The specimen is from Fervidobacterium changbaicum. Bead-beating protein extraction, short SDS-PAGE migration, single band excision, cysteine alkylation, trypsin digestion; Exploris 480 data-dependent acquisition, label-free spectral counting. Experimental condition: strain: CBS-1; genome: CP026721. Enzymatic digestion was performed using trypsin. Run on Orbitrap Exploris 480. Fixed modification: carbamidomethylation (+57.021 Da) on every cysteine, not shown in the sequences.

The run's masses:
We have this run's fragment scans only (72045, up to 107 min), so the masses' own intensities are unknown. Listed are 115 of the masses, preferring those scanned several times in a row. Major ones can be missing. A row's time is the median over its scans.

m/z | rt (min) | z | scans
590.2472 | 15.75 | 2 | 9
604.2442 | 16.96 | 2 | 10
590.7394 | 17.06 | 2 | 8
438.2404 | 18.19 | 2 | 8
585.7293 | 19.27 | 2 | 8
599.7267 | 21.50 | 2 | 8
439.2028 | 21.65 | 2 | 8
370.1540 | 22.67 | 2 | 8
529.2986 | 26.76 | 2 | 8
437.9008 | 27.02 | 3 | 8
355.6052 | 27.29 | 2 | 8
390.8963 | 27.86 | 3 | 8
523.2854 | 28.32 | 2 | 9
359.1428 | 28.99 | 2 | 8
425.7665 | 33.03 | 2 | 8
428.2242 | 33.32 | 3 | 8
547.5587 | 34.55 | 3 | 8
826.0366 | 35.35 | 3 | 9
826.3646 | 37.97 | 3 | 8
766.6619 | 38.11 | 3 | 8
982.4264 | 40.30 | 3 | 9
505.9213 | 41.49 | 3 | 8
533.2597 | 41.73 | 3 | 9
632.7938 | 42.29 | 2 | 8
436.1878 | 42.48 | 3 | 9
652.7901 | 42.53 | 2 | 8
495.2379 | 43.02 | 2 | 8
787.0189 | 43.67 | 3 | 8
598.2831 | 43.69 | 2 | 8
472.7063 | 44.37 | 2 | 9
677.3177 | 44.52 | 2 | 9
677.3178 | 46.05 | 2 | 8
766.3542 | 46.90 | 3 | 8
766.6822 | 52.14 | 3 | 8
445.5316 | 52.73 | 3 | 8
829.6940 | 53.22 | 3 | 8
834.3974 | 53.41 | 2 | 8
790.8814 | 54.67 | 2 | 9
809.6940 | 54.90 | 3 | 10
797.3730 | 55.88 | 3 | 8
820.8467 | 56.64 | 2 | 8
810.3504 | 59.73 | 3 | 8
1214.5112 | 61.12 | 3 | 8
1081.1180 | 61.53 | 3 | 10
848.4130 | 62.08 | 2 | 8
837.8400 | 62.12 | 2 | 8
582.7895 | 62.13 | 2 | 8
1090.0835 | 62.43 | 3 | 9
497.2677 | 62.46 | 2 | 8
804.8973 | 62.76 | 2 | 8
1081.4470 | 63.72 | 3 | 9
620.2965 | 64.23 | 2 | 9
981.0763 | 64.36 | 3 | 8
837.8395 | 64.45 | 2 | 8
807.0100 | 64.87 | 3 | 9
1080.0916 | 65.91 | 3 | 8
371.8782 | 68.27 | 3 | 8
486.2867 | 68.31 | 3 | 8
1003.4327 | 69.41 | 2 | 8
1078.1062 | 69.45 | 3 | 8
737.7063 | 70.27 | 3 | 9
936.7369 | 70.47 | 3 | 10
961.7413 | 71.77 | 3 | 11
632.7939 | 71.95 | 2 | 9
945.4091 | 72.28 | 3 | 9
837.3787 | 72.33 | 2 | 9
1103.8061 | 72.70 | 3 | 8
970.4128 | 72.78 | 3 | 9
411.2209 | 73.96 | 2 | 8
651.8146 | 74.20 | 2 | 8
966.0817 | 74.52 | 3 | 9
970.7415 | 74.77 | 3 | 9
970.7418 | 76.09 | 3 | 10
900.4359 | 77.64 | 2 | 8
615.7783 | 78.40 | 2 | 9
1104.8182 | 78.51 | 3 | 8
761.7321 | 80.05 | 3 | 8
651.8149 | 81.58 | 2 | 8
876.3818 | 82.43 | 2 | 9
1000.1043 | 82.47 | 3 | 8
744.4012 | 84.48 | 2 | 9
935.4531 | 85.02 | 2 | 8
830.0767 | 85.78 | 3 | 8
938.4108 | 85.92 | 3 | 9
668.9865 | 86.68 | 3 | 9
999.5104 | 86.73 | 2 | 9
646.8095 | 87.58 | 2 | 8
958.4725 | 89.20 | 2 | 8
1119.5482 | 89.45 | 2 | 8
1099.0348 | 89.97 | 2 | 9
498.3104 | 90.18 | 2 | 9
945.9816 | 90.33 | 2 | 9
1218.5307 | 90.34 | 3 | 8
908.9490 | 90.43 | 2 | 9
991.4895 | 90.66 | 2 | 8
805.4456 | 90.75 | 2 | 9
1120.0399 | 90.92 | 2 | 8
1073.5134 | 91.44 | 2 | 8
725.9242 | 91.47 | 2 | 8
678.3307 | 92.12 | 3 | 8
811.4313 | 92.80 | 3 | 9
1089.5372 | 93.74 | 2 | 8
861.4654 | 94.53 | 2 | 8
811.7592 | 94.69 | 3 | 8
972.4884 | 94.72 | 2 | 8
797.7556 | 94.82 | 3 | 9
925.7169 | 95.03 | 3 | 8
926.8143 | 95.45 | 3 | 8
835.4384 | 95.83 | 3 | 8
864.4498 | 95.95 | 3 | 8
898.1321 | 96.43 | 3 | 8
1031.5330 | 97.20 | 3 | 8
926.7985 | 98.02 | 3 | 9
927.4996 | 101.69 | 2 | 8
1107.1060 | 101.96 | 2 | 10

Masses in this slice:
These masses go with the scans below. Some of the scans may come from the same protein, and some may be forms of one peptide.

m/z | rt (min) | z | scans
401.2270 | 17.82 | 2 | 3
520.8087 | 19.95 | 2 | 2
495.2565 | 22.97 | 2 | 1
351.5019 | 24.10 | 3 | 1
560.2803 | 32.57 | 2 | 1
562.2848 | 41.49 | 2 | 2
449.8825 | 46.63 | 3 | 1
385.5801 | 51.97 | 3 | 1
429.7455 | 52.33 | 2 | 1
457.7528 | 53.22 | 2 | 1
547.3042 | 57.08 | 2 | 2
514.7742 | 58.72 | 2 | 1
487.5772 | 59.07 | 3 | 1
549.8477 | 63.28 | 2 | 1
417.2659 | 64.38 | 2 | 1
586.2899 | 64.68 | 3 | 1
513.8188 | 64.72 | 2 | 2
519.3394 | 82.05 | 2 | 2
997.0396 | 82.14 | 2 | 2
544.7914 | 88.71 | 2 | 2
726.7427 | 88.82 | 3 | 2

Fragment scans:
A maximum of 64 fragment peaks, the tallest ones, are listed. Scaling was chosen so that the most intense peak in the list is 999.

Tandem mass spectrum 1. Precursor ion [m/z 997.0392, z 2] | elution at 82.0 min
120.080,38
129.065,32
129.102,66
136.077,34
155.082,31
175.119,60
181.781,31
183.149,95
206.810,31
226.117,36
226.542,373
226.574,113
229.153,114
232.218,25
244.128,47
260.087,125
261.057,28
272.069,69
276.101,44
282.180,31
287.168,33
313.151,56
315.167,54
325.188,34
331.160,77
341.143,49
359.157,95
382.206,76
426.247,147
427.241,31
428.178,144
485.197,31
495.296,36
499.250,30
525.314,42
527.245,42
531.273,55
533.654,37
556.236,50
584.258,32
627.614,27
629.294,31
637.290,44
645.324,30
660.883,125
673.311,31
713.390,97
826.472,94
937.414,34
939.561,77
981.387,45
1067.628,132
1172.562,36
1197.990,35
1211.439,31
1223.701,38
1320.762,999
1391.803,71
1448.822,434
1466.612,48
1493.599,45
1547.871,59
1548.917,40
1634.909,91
Interpreted peaks: 129.07: int GA | 155.08: int PG | 175.12: y1+ | 226.12: int GAP | 244.13: int GVS | 260.09: b3+ | 315.17: int SVGA | 325.19: int VGAP | 331.16: a4+ | 341.14: b4-H2O+ | 359.16: b4+ | 382.21: int PGVQ | 426.25: y4+ | 428.18: b5-H2O+ | 525.31: y5+ | 527.25: b6-H2O+ | 584.26: b7-H2O+ | 660.88: y13++ | 673.31: b8+ | 713.39: y7+ | 826.47: y8+ | 939.56: y9+ | 1067.63: y10+ | 1223.70: y12+ | 1320.76: y13+ | 1391.80: y14+ | 1448.82: y15+ | 1547.87: y16+ | 1634.91: y17+
What it could be:
1. SDGVSVGAPGVQILSTVPGPR 0.99
Protein: Peptidase S8 (CBS1_04230, A0ABX5QSD6)

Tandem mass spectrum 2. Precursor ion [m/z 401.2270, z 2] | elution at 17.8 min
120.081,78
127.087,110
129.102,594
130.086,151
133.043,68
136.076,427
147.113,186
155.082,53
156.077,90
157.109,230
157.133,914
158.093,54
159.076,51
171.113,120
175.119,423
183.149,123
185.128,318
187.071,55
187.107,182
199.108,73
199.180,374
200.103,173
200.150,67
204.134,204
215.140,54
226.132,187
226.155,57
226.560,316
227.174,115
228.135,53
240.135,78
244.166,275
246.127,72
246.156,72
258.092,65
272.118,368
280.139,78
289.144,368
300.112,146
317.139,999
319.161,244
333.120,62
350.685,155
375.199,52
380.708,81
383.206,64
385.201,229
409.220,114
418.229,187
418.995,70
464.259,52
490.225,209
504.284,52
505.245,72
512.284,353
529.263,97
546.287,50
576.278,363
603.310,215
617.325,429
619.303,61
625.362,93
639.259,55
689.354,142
Interpreted peaks: 129.10: y1-H2O+ | 130.09: y1-NH3+ | 147.11: y1+ | 157.13: a2+ | 185.13: b2+ | 187.11: y2-NH3+ | 204.13: y2+ | 319.16: y3+ | 418.23: y4+ | 529.26: y5-NH3+ | 546.29: y5+ | 617.33: y6+
What it could be:
1. ALAQVDGK 0.99
Protein: Peptidase S8 (CBS1_04230, A0ABX5QSD6)

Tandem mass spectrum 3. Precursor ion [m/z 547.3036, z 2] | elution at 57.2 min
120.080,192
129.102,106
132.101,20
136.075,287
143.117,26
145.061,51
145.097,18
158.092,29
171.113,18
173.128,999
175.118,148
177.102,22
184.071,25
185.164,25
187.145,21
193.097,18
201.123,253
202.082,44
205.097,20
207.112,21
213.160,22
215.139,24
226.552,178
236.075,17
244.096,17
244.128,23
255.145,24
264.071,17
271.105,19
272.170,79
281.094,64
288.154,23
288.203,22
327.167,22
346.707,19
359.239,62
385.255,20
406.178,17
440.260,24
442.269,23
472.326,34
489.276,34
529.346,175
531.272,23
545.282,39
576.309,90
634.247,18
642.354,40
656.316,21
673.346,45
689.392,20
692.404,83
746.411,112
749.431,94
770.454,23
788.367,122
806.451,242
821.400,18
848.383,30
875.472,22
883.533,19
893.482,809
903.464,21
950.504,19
Interpreted peaks: 136.08: imm. Y | 143.12: int GI-CO | 145.06: int SG | 158.09: y1-NH3+ | 171.11: int GI | 173.13: a2+ | 175.12: y1+ | 184.07: int SGG-H2O | 201.12: b2+ | 202.08: int SGG | 288.15: b3+ | 288.20: y2+ | 327.17: b4-H2O+ | 346.71: y6++ | 359.24: y3+ | 472.33: y4+ | 529.35: y5+ | 692.40: y6+ | 749.43: y7+ | 806.45: y8+ | 875.47: y9-H2O+ | 893.48: y9+
What it could be:
1. SLSGGYGIALR 0.99
Protein: Peptidase S8 (CBS1_04230, A0ABX5QSD6)

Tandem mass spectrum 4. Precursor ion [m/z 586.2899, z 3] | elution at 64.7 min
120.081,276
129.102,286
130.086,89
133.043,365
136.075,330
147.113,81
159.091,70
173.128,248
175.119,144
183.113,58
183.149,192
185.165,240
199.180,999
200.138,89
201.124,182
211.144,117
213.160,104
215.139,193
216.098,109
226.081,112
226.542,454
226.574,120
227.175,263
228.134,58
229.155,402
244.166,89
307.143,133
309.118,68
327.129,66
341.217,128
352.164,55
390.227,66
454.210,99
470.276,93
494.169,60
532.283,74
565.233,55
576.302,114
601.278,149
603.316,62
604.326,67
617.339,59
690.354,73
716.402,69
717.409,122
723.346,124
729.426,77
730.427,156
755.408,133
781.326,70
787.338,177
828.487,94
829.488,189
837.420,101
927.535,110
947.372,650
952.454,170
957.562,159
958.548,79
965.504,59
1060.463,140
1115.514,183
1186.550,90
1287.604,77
Interpreted peaks: 120.08: imm. F | 129.10: y1-H2O+ | 130.09: y1-NH3+ | 136.08: imm. Y | 147.11: y1+ | 159.09: imm. W | 199.18: a2+ | 227.18: b2+ | 390.23: y3+ | 690.35: y5+ | 837.42: y6+ | 952.45: y7+ | 1115.51: y8+ | 1186.55: y9+ | 1287.60: y10+
What it could be:
1. LLENTAYDFNWKDK 0.99
Protein: Peptidase S8 (CBS1_04230, A0ABX5QSD6)

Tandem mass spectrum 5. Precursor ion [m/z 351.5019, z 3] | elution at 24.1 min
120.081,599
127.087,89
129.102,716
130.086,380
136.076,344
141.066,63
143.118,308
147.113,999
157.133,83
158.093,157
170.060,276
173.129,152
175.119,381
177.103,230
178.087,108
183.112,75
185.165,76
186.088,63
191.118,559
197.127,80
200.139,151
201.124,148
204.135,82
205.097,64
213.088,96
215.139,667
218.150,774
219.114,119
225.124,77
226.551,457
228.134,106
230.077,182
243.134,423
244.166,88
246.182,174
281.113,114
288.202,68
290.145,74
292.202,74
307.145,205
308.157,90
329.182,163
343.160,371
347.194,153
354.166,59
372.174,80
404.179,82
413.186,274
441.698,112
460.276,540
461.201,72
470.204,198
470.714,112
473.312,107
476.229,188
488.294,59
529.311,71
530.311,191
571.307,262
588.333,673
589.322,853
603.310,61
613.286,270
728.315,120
Interpreted peaks: 143.12: a2+ | 158.09: y1-NH3+ | 175.12: y1+ | 200.14: a3+ | 228.13: b3+ | 290.15: y2+ | 307.15: y4++ | 404.18: y6-H2O++ | 413.19: y6++ | 441.70: y7++ | 461.20: y8-H2O++ | 470.20: y8++ | 476.23: y3+ | 613.29: y4+ | 728.32: y5+
What it could be:
1. IGGPDHWDR 0.99
Protein: Peptidase S8 (CBS1_04230, A0ABX5QSD6)

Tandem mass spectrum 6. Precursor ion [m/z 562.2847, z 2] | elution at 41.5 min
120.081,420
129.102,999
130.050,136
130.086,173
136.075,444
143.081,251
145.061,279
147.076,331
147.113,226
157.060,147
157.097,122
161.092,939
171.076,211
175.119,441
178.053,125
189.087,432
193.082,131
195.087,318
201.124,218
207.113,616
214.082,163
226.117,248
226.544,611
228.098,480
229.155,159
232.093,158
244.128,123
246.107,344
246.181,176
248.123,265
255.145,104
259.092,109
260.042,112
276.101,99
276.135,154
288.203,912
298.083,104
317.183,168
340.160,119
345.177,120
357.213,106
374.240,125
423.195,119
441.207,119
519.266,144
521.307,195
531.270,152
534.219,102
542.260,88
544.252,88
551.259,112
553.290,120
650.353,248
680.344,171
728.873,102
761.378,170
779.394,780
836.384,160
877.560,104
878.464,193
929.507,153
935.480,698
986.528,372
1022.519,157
Interpreted peaks: 120.08: imm. F | 129.10: y1-H2O+ | 130.09: y1-NH3+ | 147.11: y1+ | 161.09: a2+ | 171.08: b2-H2O+ | 189.09: b2+ | 226.12: int SGV-H2O | 228.10: b3-H2O+ | 229.16: y2-NH3+ | 244.13: int SGV | 246.11: b3+ | 246.18: y2+ | 317.18: a4+ | 345.18: b4+ | 357.21: y3-NH3+ | 374.24: y3+ | 521.31: y4+ | 534.22: int EEFQ | 650.35: y5+ | 761.38: y6-H2O+ | 779.39: y6+ | 878.46: y7+ | 935.48: y8+ | 1022.52: y9+
What it could be:
1. TSGVEEFQVK 0.99
Protein: Peptidase S8 (CBS1_04230, A0ABX5QSD6)

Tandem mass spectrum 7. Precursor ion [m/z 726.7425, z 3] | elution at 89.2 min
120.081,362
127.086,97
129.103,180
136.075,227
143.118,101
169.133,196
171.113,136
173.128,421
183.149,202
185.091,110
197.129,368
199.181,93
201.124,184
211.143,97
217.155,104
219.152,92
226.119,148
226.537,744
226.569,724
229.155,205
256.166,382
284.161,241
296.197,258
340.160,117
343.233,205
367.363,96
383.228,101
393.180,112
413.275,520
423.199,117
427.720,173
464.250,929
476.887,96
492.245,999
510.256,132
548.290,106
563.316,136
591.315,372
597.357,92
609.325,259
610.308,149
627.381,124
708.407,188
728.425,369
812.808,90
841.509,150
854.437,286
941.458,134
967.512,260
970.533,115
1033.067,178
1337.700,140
Interpreted peaks: 129.10: y1-H2O+ | 183.15: a2+ | 211.14: b2+ | 229.16: y2-NH3+ | 343.23: y3+ | 427.72: b8++ | 627.38: y6+ | 728.43: y7+ | 841.51: y8+ | 854.44: b8+ | 967.51: b9+ | 1033.07: y19++ | 1337.70: b12+
What it could be:
1. LPADTRAELLQELTAVNPVK 0.90
Protein: Flagellar motility protein MotE, a chaperone for MotC folding (CBS1_08125, A0ABX5QTG8)

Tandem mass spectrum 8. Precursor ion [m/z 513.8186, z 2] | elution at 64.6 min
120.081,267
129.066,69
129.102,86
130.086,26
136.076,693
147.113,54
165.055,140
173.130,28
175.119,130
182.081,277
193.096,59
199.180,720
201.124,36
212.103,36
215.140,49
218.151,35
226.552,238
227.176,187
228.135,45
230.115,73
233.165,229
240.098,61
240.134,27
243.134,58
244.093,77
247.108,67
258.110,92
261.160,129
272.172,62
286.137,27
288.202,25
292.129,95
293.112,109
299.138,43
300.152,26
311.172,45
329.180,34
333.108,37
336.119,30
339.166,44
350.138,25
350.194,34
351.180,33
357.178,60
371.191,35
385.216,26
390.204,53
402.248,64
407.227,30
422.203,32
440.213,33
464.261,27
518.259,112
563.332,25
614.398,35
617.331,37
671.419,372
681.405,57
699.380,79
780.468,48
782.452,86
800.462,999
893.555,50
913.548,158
Interpreted peaks: 175.12: y1+ | 199.18: a2+ | 227.18: b2+ | 286.14: int EGV | 288.20: y2+ | 385.22: y3-NH3+ | 402.25: y3+ | 614.40: y5+ | 671.42: y6+ | 782.45: y7-H2O+ | 800.46: y7+ | 913.55: y8+
What it could be:
1. IIEGVINLR 0.99
Protein: Chemotaxis protein CheW (CBS1_00370, A0ABX5QPP0)

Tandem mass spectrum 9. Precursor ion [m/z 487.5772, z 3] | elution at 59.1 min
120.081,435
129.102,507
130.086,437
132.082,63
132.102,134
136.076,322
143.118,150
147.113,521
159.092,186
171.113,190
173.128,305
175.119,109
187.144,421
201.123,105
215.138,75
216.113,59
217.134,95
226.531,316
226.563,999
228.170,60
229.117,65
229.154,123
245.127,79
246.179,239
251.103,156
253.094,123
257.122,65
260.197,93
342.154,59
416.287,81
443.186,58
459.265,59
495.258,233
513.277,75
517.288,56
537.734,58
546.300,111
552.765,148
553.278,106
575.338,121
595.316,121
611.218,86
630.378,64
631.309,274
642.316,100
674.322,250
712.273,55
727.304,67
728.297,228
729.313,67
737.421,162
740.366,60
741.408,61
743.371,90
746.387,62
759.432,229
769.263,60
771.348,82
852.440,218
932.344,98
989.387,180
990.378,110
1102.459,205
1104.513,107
Interpreted peaks: 129.10: y1-H2O+ | 130.09: y1-NH3+ | 136.08: imm. Y | 143.12: a2+ | 147.11: y1+ | 159.09: imm. W | 171.11: b2+ | 228.17: y2-H2O+ | 229.15: y2-NH3+ | 246.18: y2+ | 416.29: y4+ | 495.26: y9++ | 552.77: y10++ | 674.32: y12++ | 737.42: y7+ | 852.44: y8+ | 1102.46: b10+ | 1104.51: y10+
What it could be:
1. LGWDHDTGYGLVK 0.99
Protein: Peptidase S8 (CBS1_04230, A0ABX5QSD6)

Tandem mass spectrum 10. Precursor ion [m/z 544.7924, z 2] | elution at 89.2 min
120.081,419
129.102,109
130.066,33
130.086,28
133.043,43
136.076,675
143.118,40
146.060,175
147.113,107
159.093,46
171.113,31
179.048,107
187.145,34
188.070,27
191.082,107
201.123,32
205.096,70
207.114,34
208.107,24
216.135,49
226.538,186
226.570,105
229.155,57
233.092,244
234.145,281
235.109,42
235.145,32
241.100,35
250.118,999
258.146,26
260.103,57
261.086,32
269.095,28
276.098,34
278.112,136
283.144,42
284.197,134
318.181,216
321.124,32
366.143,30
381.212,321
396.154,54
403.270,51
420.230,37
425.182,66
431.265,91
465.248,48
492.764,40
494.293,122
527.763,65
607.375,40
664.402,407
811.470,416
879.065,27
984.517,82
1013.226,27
Interpreted peaks: 120.08: imm. F | 129.10: y1-H2O+ | 130.09: y1-NH3+ | 136.08: imm. Y | 143.12: int GL-CO | 147.11: y1+ | 171.11: int GL | 205.10: int FG | 207.11: int FS-CO | 216.14: y2-H2O+ | 234.15: y2+ | 235.11: int FS | 250.12: a2+ | 260.10: b2-H2O+ | 261.09: b2-NH3+ | 278.11: b2+ | 284.20: int GLL | 318.18: int FGL | 381.21: y3+ | 425.18: b3+ | 431.27: int FGLL | 494.29: y4+ | 607.38: y5+ | 664.40: y6+ | 811.47: y7+
What it could be:
1. NYFGLLFSK 0.99
Protein: Flagellar motility protein MotE, a chaperone for MotC folding (CBS1_08125, A0ABX5QTG8)

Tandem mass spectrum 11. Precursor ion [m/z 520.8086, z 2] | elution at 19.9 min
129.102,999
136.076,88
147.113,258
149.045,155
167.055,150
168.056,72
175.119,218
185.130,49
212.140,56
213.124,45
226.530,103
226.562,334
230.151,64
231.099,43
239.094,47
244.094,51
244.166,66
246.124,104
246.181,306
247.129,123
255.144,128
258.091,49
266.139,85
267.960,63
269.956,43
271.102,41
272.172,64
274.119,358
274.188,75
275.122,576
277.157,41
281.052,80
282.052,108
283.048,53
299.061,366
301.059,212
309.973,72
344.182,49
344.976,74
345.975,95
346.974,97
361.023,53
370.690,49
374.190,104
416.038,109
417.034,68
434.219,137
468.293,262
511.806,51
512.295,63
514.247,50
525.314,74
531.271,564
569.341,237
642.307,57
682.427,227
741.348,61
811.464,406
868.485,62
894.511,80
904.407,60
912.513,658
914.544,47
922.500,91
Interpreted peaks: 175.12: y1+ | 212.14: b2-H2O+ | 213.12: b2-NH3+ | 230.15: b2+ | 255.14: y2-NH3+ | 272.17: y2+ | 344.18: int TEI | 468.29: y4+ | 511.81: prec-H2O++ | 512.30: prec-NH3++ | 569.34: y5+ | 682.43: y6+ | 811.46: y7+ | 894.51: y8-H2O+ | 912.51: y8+
What it could be:
1. KTEITPVPR 0.99
Protein: Chemotaxis protein CheW (CBS1_00370, A0ABX5QPP0)

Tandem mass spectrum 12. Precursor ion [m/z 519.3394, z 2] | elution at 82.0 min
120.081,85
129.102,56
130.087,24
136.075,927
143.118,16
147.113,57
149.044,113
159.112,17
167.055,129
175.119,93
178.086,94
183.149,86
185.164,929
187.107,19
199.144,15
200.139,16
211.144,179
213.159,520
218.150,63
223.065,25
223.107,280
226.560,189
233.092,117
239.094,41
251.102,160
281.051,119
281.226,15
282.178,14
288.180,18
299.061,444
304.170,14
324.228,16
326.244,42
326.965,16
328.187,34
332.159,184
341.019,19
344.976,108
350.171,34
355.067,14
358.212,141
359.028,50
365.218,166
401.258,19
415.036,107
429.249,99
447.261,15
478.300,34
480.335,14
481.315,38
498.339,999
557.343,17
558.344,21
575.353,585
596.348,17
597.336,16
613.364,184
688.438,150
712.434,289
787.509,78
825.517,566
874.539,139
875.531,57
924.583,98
Interpreted peaks: 175.12: y1+ | 183.15: int PL-CO | 185.16: a2+ | 211.14: int PL | 213.16: b2+ | 324.23: int PLL | 326.24: b3+ | 328.19: int IVD | 481.32: y4-NH3+ | 498.34: y4+ | 613.36: y5+ | 712.43: y6+ | 825.52: y7+ | 924.58: y8+
What it could be:
1. IVIVDPLLR 0.99
Protein: Peptidase S8 (CBS1_04230, A0ABX5QSD6)

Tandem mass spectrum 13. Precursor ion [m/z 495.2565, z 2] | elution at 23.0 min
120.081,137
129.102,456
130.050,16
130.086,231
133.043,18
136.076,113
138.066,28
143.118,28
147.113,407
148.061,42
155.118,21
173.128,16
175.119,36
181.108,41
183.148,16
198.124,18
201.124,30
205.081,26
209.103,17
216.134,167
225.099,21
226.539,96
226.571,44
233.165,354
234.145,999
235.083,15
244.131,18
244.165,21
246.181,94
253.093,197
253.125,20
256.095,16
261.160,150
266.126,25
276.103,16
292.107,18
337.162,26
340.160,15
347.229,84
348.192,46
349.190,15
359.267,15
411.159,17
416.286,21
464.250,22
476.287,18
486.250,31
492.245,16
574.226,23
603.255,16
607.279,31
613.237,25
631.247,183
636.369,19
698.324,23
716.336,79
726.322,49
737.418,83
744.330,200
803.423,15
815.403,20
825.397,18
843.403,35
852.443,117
Compared with scan 9, this peptide measures about 471.21 Da lighter. Recurring here: that scan's y1+, y2+, y4+, y7+ and y8+. Moved by the same mass: scan 9's b10+ to 631.25 (b6+ here).
Interpreted peaks: 129.10: y1-H2O+ | 130.09: y1-NH3+ | 136.08: imm. Y | 147.11: y1+ | 225.10: a2+ | 235.08: b2-H2O+ | 246.18: y2+ | 253.09: b2+ | 359.27: y3+ | 411.16: b4+ | 416.29: y4+ | 486.25: prec-H2O++ | 574.23: b5+ | 603.26: a6+ | 613.24: b6-H2O+ | 631.25: b6+ | 636.37: y6+ | 716.34: a7+ | 726.32: b7-H2O+ | 737.42: y7+ | 744.33: b7+ | 815.40: a8+ | 825.40: b8-H2O+ | 843.40: b8+ | 852.44: y8+
What it could be:
1. HDTGYGLVK 0.99
Protein: Peptidase S8 (CBS1_04230, A0ABX5QSD6)

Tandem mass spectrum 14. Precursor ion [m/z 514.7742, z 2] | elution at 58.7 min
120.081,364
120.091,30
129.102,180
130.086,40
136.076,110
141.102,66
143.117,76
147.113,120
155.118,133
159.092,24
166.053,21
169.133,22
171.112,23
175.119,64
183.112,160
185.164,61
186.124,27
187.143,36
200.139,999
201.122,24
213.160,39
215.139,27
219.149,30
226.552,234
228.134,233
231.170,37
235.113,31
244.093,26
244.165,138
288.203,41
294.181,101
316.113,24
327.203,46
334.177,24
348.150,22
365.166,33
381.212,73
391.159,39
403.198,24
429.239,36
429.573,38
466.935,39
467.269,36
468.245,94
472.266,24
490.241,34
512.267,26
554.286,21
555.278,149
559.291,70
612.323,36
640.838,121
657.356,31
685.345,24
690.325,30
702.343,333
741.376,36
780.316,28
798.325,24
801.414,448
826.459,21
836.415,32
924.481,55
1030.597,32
Interpreted peaks: 120.08: imm. F | 129.10: y1-H2O+ | 130.09: y1-NH3+ | 147.11: y1+ | 185.16: int IV-CO | 200.14: a2+ | 213.16: int IV | 228.13: b2+ | 294.18: y2+ | 327.20: b3+ | 334.18: int VFS | 381.21: y3+ | 468.25: y4+ | 555.28: y5+ | 702.34: y6+ | 801.41: y7+
What it could be:
1. NIVFSSSFK 0.99
Protein: Peptidase S8 (CBS1_04230, A0ABX5QSD6)

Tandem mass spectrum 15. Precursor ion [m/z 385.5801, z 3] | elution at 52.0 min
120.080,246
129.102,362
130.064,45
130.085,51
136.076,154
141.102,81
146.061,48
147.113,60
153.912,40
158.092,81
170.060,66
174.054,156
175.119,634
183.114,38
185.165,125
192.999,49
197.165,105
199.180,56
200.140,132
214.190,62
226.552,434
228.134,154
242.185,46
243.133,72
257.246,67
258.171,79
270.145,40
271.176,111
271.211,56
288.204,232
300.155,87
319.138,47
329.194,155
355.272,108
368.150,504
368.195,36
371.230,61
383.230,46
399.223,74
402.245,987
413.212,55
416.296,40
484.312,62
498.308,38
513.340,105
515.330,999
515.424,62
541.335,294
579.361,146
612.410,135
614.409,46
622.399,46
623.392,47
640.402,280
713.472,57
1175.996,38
Relative to scan 8, this peptide measures about 128.10 Da heavier. Recurring here: scan 8's y1+, y2+, y3+ and y5+. Moved by the same mass: that scan's b2+ to 355.27 (b3+ here).
Interpreted peaks: 158.09: y1-NH3+ | 175.12: y1+ | 200.14: int IN-CO | 214.19: a2+ | 228.13: int IN | 242.19: b2+ | 243.13: int IE | 258.17: y4++ | 271.18: b5++ | 288.20: y2+ | 300.16: int IEG | 355.27: b3+ | 399.22: int IEGV | 402.25: y3+ | 484.31: b4+ | 498.31: y4-NH3+ | 513.34: a5+ | 515.33: y4+ | 541.34: b5+ | 612.41: a6+ | 614.41: y5+ | 622.40: b6-H2O+ | 640.40: b6+
What it could be:
1. KIIEGVINLR 0.99
Protein: Chemotaxis protein CheW (CBS1_00370, A0ABX5QPP0)

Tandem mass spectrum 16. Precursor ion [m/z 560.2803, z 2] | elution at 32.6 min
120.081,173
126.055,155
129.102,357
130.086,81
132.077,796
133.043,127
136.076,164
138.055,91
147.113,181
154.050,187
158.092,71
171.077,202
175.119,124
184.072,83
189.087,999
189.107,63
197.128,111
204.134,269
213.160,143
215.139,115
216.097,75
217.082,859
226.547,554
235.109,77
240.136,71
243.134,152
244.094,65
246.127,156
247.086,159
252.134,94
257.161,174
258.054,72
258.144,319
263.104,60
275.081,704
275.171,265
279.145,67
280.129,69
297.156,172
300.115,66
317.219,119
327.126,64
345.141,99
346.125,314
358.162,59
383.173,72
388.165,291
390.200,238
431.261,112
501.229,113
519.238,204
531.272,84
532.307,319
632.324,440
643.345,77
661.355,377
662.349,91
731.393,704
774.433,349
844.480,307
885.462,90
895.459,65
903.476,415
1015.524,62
Interpreted peaks: 129.10: y1-H2O+ | 130.09: y1-NH3+ | 147.11: y1+ | 189.09: a2+ | 204.13: y2+ | 217.08: b2+ | 258.14: y5-NH3++ | 317.22: y3+ | 345.14: int ETN | 346.13: b3+ | 431.26: y4+ | 532.31: y5+ | 643.35: y6-H2O+ | 661.36: y6+ | 774.43: y7+ | 885.46: y8-H2O+ | 903.48: y8+
What it could be:
1. SEELETNLGK 0.99
Protein: Chemotaxis protein CheW (CBS1_00370, A0ABX5QPP0)
Apparently also in the isolation window: NCIVLEDQK (2+, m/z 559.78): 275.08: b2+ | 275.17: y2+ | 388.17: b3+ | 390.20: y3+ | 519.24: y4+ | 632.32: y5+ | 731.39: y6+ | 844.48: y7+

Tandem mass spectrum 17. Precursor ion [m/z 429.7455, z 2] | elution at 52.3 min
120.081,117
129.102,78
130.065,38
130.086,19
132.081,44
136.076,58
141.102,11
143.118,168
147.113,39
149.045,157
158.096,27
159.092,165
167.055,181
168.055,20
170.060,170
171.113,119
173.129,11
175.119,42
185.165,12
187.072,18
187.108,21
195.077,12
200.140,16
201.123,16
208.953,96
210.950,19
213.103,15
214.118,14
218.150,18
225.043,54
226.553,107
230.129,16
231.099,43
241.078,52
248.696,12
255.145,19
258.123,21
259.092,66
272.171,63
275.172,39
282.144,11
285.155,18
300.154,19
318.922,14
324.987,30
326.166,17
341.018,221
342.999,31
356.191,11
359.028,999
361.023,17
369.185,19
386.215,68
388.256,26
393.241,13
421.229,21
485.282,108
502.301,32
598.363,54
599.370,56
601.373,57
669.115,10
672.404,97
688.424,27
Interpreted peaks: 129.10: y1-H2O+ | 130.09: y1-NH3+ | 147.11: y1+ | 159.09: imm. W | 200.14: y2-H2O+ | 201.12: y2-NH3+ | 218.15: y2+ | 230.13: a2+ | 258.12: b2+ | 275.17: y3+ | 388.26: y4+ | 421.23: prec-NH3++ | 502.30: y5+ | 601.37: y6+ | 672.40: y7+
What it could be:
1. WAVNLGAK 0.90
Protein: Peptidase S8 (CBS1_04230, A0ABX5QSD6)

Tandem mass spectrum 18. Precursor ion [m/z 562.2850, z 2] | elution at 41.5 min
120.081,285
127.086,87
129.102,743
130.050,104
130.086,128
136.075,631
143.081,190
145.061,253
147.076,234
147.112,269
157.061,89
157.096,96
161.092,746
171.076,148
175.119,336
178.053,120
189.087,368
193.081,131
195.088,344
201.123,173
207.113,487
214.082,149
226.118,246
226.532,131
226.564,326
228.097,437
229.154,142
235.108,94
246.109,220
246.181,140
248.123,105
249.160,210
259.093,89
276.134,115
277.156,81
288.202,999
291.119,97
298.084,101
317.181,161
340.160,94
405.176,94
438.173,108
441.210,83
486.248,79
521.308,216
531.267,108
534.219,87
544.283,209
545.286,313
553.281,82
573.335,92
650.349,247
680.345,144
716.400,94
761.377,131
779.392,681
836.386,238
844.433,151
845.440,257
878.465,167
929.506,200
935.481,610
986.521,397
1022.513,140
The same precursor as scan 6 and at about the same time. Recurring here: scan 6's y1+, y2+, y4+, y5+, y6+, y7+, y8+ and y9+.
Interpreted peaks: 120.08: imm. F | 129.10: y1-H2O+ | 130.09: y1-NH3+ | 147.11: y1+ | 161.09: a2+ | 171.08: b2-H2O+ | 189.09: b2+ | 228.10: b3-H2O+ | 229.15: y2-NH3+ | 246.11: b3+ | 246.18: y2+ | 405.18: int EFQ | 521.31: y4+ | 534.22: int EEFQ | 553.28: prec-H2O++ | 650.35: y5+ | 761.38: y6-H2O+ | 779.39: y6+ | 878.47: y7+ | 935.48: y8+ | 1022.51: y9+
What it could be:
1. TSGVEEFQVK 0.99
Protein: Peptidase S8 (CBS1_04230, A0ABX5QSD6)

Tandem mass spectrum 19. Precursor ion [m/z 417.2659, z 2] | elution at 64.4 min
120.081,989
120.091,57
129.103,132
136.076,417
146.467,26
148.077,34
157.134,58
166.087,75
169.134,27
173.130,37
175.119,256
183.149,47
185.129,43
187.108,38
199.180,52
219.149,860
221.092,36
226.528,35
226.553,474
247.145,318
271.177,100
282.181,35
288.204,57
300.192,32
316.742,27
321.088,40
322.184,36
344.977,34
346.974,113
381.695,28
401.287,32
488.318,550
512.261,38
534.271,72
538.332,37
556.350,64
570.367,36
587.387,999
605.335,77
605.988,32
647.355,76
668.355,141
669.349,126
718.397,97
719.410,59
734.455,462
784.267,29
Interpreted peaks: 120.08: imm. F | 175.12: y1+ | 187.11: int VS | 219.15: a2+ | 247.15: b2+ | 271.18: y2-NH3+ | 282.18: int VSL-H2O | 288.20: y2+ | 300.19: int VSL | 401.29: y3+ | 488.32: y4+ | 587.39: y5+ | 734.46: y6+
What it could be:
1. VFVSLIR 0.99
Protein: Peptidase S8 (CBS1_04230, A0ABX5QSD6)

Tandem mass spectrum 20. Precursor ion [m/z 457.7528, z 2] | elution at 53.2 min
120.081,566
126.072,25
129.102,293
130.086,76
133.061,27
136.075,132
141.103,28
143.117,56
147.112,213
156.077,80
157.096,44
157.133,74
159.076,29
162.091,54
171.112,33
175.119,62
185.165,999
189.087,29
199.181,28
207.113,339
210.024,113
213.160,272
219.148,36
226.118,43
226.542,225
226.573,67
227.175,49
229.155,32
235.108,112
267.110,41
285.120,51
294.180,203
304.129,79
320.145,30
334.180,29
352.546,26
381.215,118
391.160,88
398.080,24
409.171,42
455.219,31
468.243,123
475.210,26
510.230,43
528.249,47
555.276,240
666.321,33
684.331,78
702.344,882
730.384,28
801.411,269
Against scan 14, the neutral mass is about 114.04 Da lighter. The peaks in common include that scan's y1+, y2+, y3+, y4+, y5+, y6+ and y7+. Moved by the same mass: that scan's b3+ to 213.16 (b2+ here).
Interpreted peaks: 120.08: imm. F | 129.10: y1-H2O+ | 130.09: y1-NH3+ | 147.11: y1+ | 185.17: a2+ | 207.11: int FS-CO | 213.16: b2+ | 235.11: int FS | 294.18: y2+ | 381.22: y3+ | 409.17: int FSSS | 468.24: y4+ | 555.28: y5+ | 684.33: y6-H2O+ | 702.34: y6+ | 801.41: y7+
What it could be:
1. IVFSSSFK 0.99
Protein: Peptidase S8 (CBS1_04230, A0ABX5QSD6)

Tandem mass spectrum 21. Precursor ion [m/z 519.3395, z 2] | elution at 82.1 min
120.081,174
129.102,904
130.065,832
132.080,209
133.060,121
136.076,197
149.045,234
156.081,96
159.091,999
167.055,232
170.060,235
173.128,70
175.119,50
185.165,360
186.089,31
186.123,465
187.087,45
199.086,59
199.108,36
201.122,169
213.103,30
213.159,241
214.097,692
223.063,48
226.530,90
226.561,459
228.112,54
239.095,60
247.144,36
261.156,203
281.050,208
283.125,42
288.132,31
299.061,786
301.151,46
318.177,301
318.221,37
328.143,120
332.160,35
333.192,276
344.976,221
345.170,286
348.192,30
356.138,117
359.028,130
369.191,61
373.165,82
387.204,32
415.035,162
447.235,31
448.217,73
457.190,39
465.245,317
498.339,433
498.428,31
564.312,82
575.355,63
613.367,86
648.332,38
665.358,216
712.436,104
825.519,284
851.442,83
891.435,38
The same precursor as scan 12 and at about the same time. The peaks in common include that scan's b2+, y1+, y4+, y5+, y6+ and y7+.
Interpreted peaks: 175.12: y1+ | 185.17: a2+ | 213.16: b2+ | 498.34: y4+ | 613.37: y5+ | 712.44: y6+ | 825.52: y7+
What it could be:
1. IVIVDPLLR 0.80
Protein: Peptidase S8 (CBS1_04230, A0ABX5QSD6), if the peptide is right

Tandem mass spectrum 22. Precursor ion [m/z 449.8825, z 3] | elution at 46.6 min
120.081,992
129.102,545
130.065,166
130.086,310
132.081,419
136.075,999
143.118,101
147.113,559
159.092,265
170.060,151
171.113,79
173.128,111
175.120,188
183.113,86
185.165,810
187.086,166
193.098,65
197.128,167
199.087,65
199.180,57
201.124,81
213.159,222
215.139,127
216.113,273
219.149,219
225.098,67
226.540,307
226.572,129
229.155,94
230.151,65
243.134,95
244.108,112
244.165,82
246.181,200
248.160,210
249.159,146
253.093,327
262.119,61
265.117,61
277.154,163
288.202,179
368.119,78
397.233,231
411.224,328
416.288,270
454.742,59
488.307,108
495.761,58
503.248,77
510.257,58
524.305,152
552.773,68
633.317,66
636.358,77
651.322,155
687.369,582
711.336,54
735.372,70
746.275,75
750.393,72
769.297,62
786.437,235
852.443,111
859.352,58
Against scan 9, the neutral mass is about 113.08 Da lighter. Recurring here: scan 9's y1+, y2+, y4+, y8+ and y10++.
Interpreted peaks: 129.10: y1-H2O+ | 130.09: y1-NH3+ | 136.08: imm. Y | 147.11: y1+ | 159.09: imm. W | 216.11: a2+ | 229.16: y2-NH3+ | 244.11: b2+ | 246.18: y2+ | 368.12: int DHD | 416.29: y4+ | 552.77: y10++ | 769.30: b7+ | 852.44: y8+
What it could be:
1. GWDHDTGYGLVK 0.99
Protein: Peptidase S8 (CBS1_04230, A0ABX5QSD6)

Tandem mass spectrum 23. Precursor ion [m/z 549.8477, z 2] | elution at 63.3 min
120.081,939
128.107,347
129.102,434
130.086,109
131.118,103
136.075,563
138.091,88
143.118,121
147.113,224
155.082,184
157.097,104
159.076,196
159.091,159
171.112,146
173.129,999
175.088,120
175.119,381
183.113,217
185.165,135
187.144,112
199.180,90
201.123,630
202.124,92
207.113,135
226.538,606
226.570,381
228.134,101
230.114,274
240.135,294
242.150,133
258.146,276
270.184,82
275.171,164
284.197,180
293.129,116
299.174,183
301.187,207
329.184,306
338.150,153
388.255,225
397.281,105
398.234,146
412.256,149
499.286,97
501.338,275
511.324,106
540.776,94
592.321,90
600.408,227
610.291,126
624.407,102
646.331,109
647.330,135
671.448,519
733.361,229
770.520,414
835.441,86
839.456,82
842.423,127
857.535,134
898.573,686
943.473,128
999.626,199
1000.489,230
Interpreted peaks: 129.10: y1-H2O+ | 130.09: y1-NH3+ | 147.11: y1+ | 173.13: a2+ | 183.11: b2-H2O+ | 201.12: b2+ | 202.12: b2+ iso1 | 228.13: int GAV | 230.11: int TGA | 240.14: b3-H2O+ | 242.15: int AVA | 258.15: b3+ | 270.18: int VAV | 275.17: y2+ | 284.20: int AVL | 299.17: int GAVA | 301.19: a4+ | 329.18: b4+ | 388.26: y3+ | 397.28: int AVLL | 499.29: b6+ | 501.34: y4+ | 600.41: y5+ | 671.45: y6+ | 770.52: y7+ | 898.57: y9+ | 999.63: y10+
What it could be:
1. VTGAVAVLLQK 0.99
Protein: Peptidase S8 (CBS1_04230, A0ABX5QSD6)

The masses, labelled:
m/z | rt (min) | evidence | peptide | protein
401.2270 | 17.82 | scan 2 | ALAQVDGK | Peptidase S8 (A0ABX5QSD6)
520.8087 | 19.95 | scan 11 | KTEITPVPR | Chemotaxis protein CheW (A0ABX5QPP0)
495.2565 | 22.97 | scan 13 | HDTGYGLVK | Peptidase S8 (A0ABX5QSD6)
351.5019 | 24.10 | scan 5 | IGGPDHWDR | Peptidase S8 (A0ABX5QSD6)
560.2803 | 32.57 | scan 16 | SEELETNLGK | Chemotaxis protein CheW (A0ABX5QPP0)
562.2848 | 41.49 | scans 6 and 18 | TSGVEEFQVK | Peptidase S8 (A0ABX5QSD6)
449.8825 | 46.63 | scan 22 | GWDHDTGYGLVK | Peptidase S8 (A0ABX5QSD6)
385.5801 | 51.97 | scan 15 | KIIEGVINLR | Chemotaxis protein CheW (A0ABX5QPP0)
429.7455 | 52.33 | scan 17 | WAVNLGAK | Peptidase S8 (A0ABX5QSD6)
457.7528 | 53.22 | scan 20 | IVFSSSFK | Peptidase S8 (A0ABX5QSD6)
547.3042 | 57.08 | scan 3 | SLSGGYGIALR | Peptidase S8 (A0ABX5QSD6)
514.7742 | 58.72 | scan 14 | NIVFSSSFK | Peptidase S8 (A0ABX5QSD6)
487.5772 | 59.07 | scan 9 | LGWDHDTGYGLVK | Peptidase S8 (A0ABX5QSD6)
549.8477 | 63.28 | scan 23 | VTGAVAVLLQK | Peptidase S8 (A0ABX5QSD6)
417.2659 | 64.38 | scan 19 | VFVSLIR | Peptidase S8 (A0ABX5QSD6)
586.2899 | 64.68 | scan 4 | LLENTAYDFNWKDK | Peptidase S8 (A0ABX5QSD6)
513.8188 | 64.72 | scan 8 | IIEGVINLR | Chemotaxis protein CheW (A0ABX5QPP0)
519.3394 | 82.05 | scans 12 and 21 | IVIVDPLLR | Peptidase S8 (A0ABX5QSD6)
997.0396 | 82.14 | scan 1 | SDGVSVGAPGVQILSTVPGPR | Peptidase S8 (A0ABX5QSD6)
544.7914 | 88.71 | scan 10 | NYFGLLFSK | Flagellar motility protein MotE, a chaperone for MotC folding (A0ABX5QTG8)
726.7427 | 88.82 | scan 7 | LPADTRAELLQELTAVNPVK | Flagellar motility protein MotE, a chaperone for MotC folding (A0ABX5QTG8)

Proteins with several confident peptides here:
- Scans 1, 2, 3, 4, 5, 6, 9, 12, 13, 14, 17, 18, 19, 20, 22 and 23: 15 peptides of Peptidase S8 (CBS1_04230, A0ABX5QSD6). These scans cover residues 282-289, 362-382, 414-424, 436-462, 474-483, 496-502, 532-559, 581-589 and 604-612 of its 703 residues. Scan 21 may belong here too.
- Scans 7 and 10: 2 peptides of Flagellar motility protein MotE, a chaperone for MotC folding (CBS1_08125, A0ABX5QTG8). These scans cover residues 49-57 and 182-201 of its 313 residues.
- Scans 8, 11, 15 and 16: 4 peptides of Chemotaxis protein CheW (CBS1_00370, A0ABX5QPP0). These scans cover residues 32-40, 43-52 and 101-110 of its 147 residues.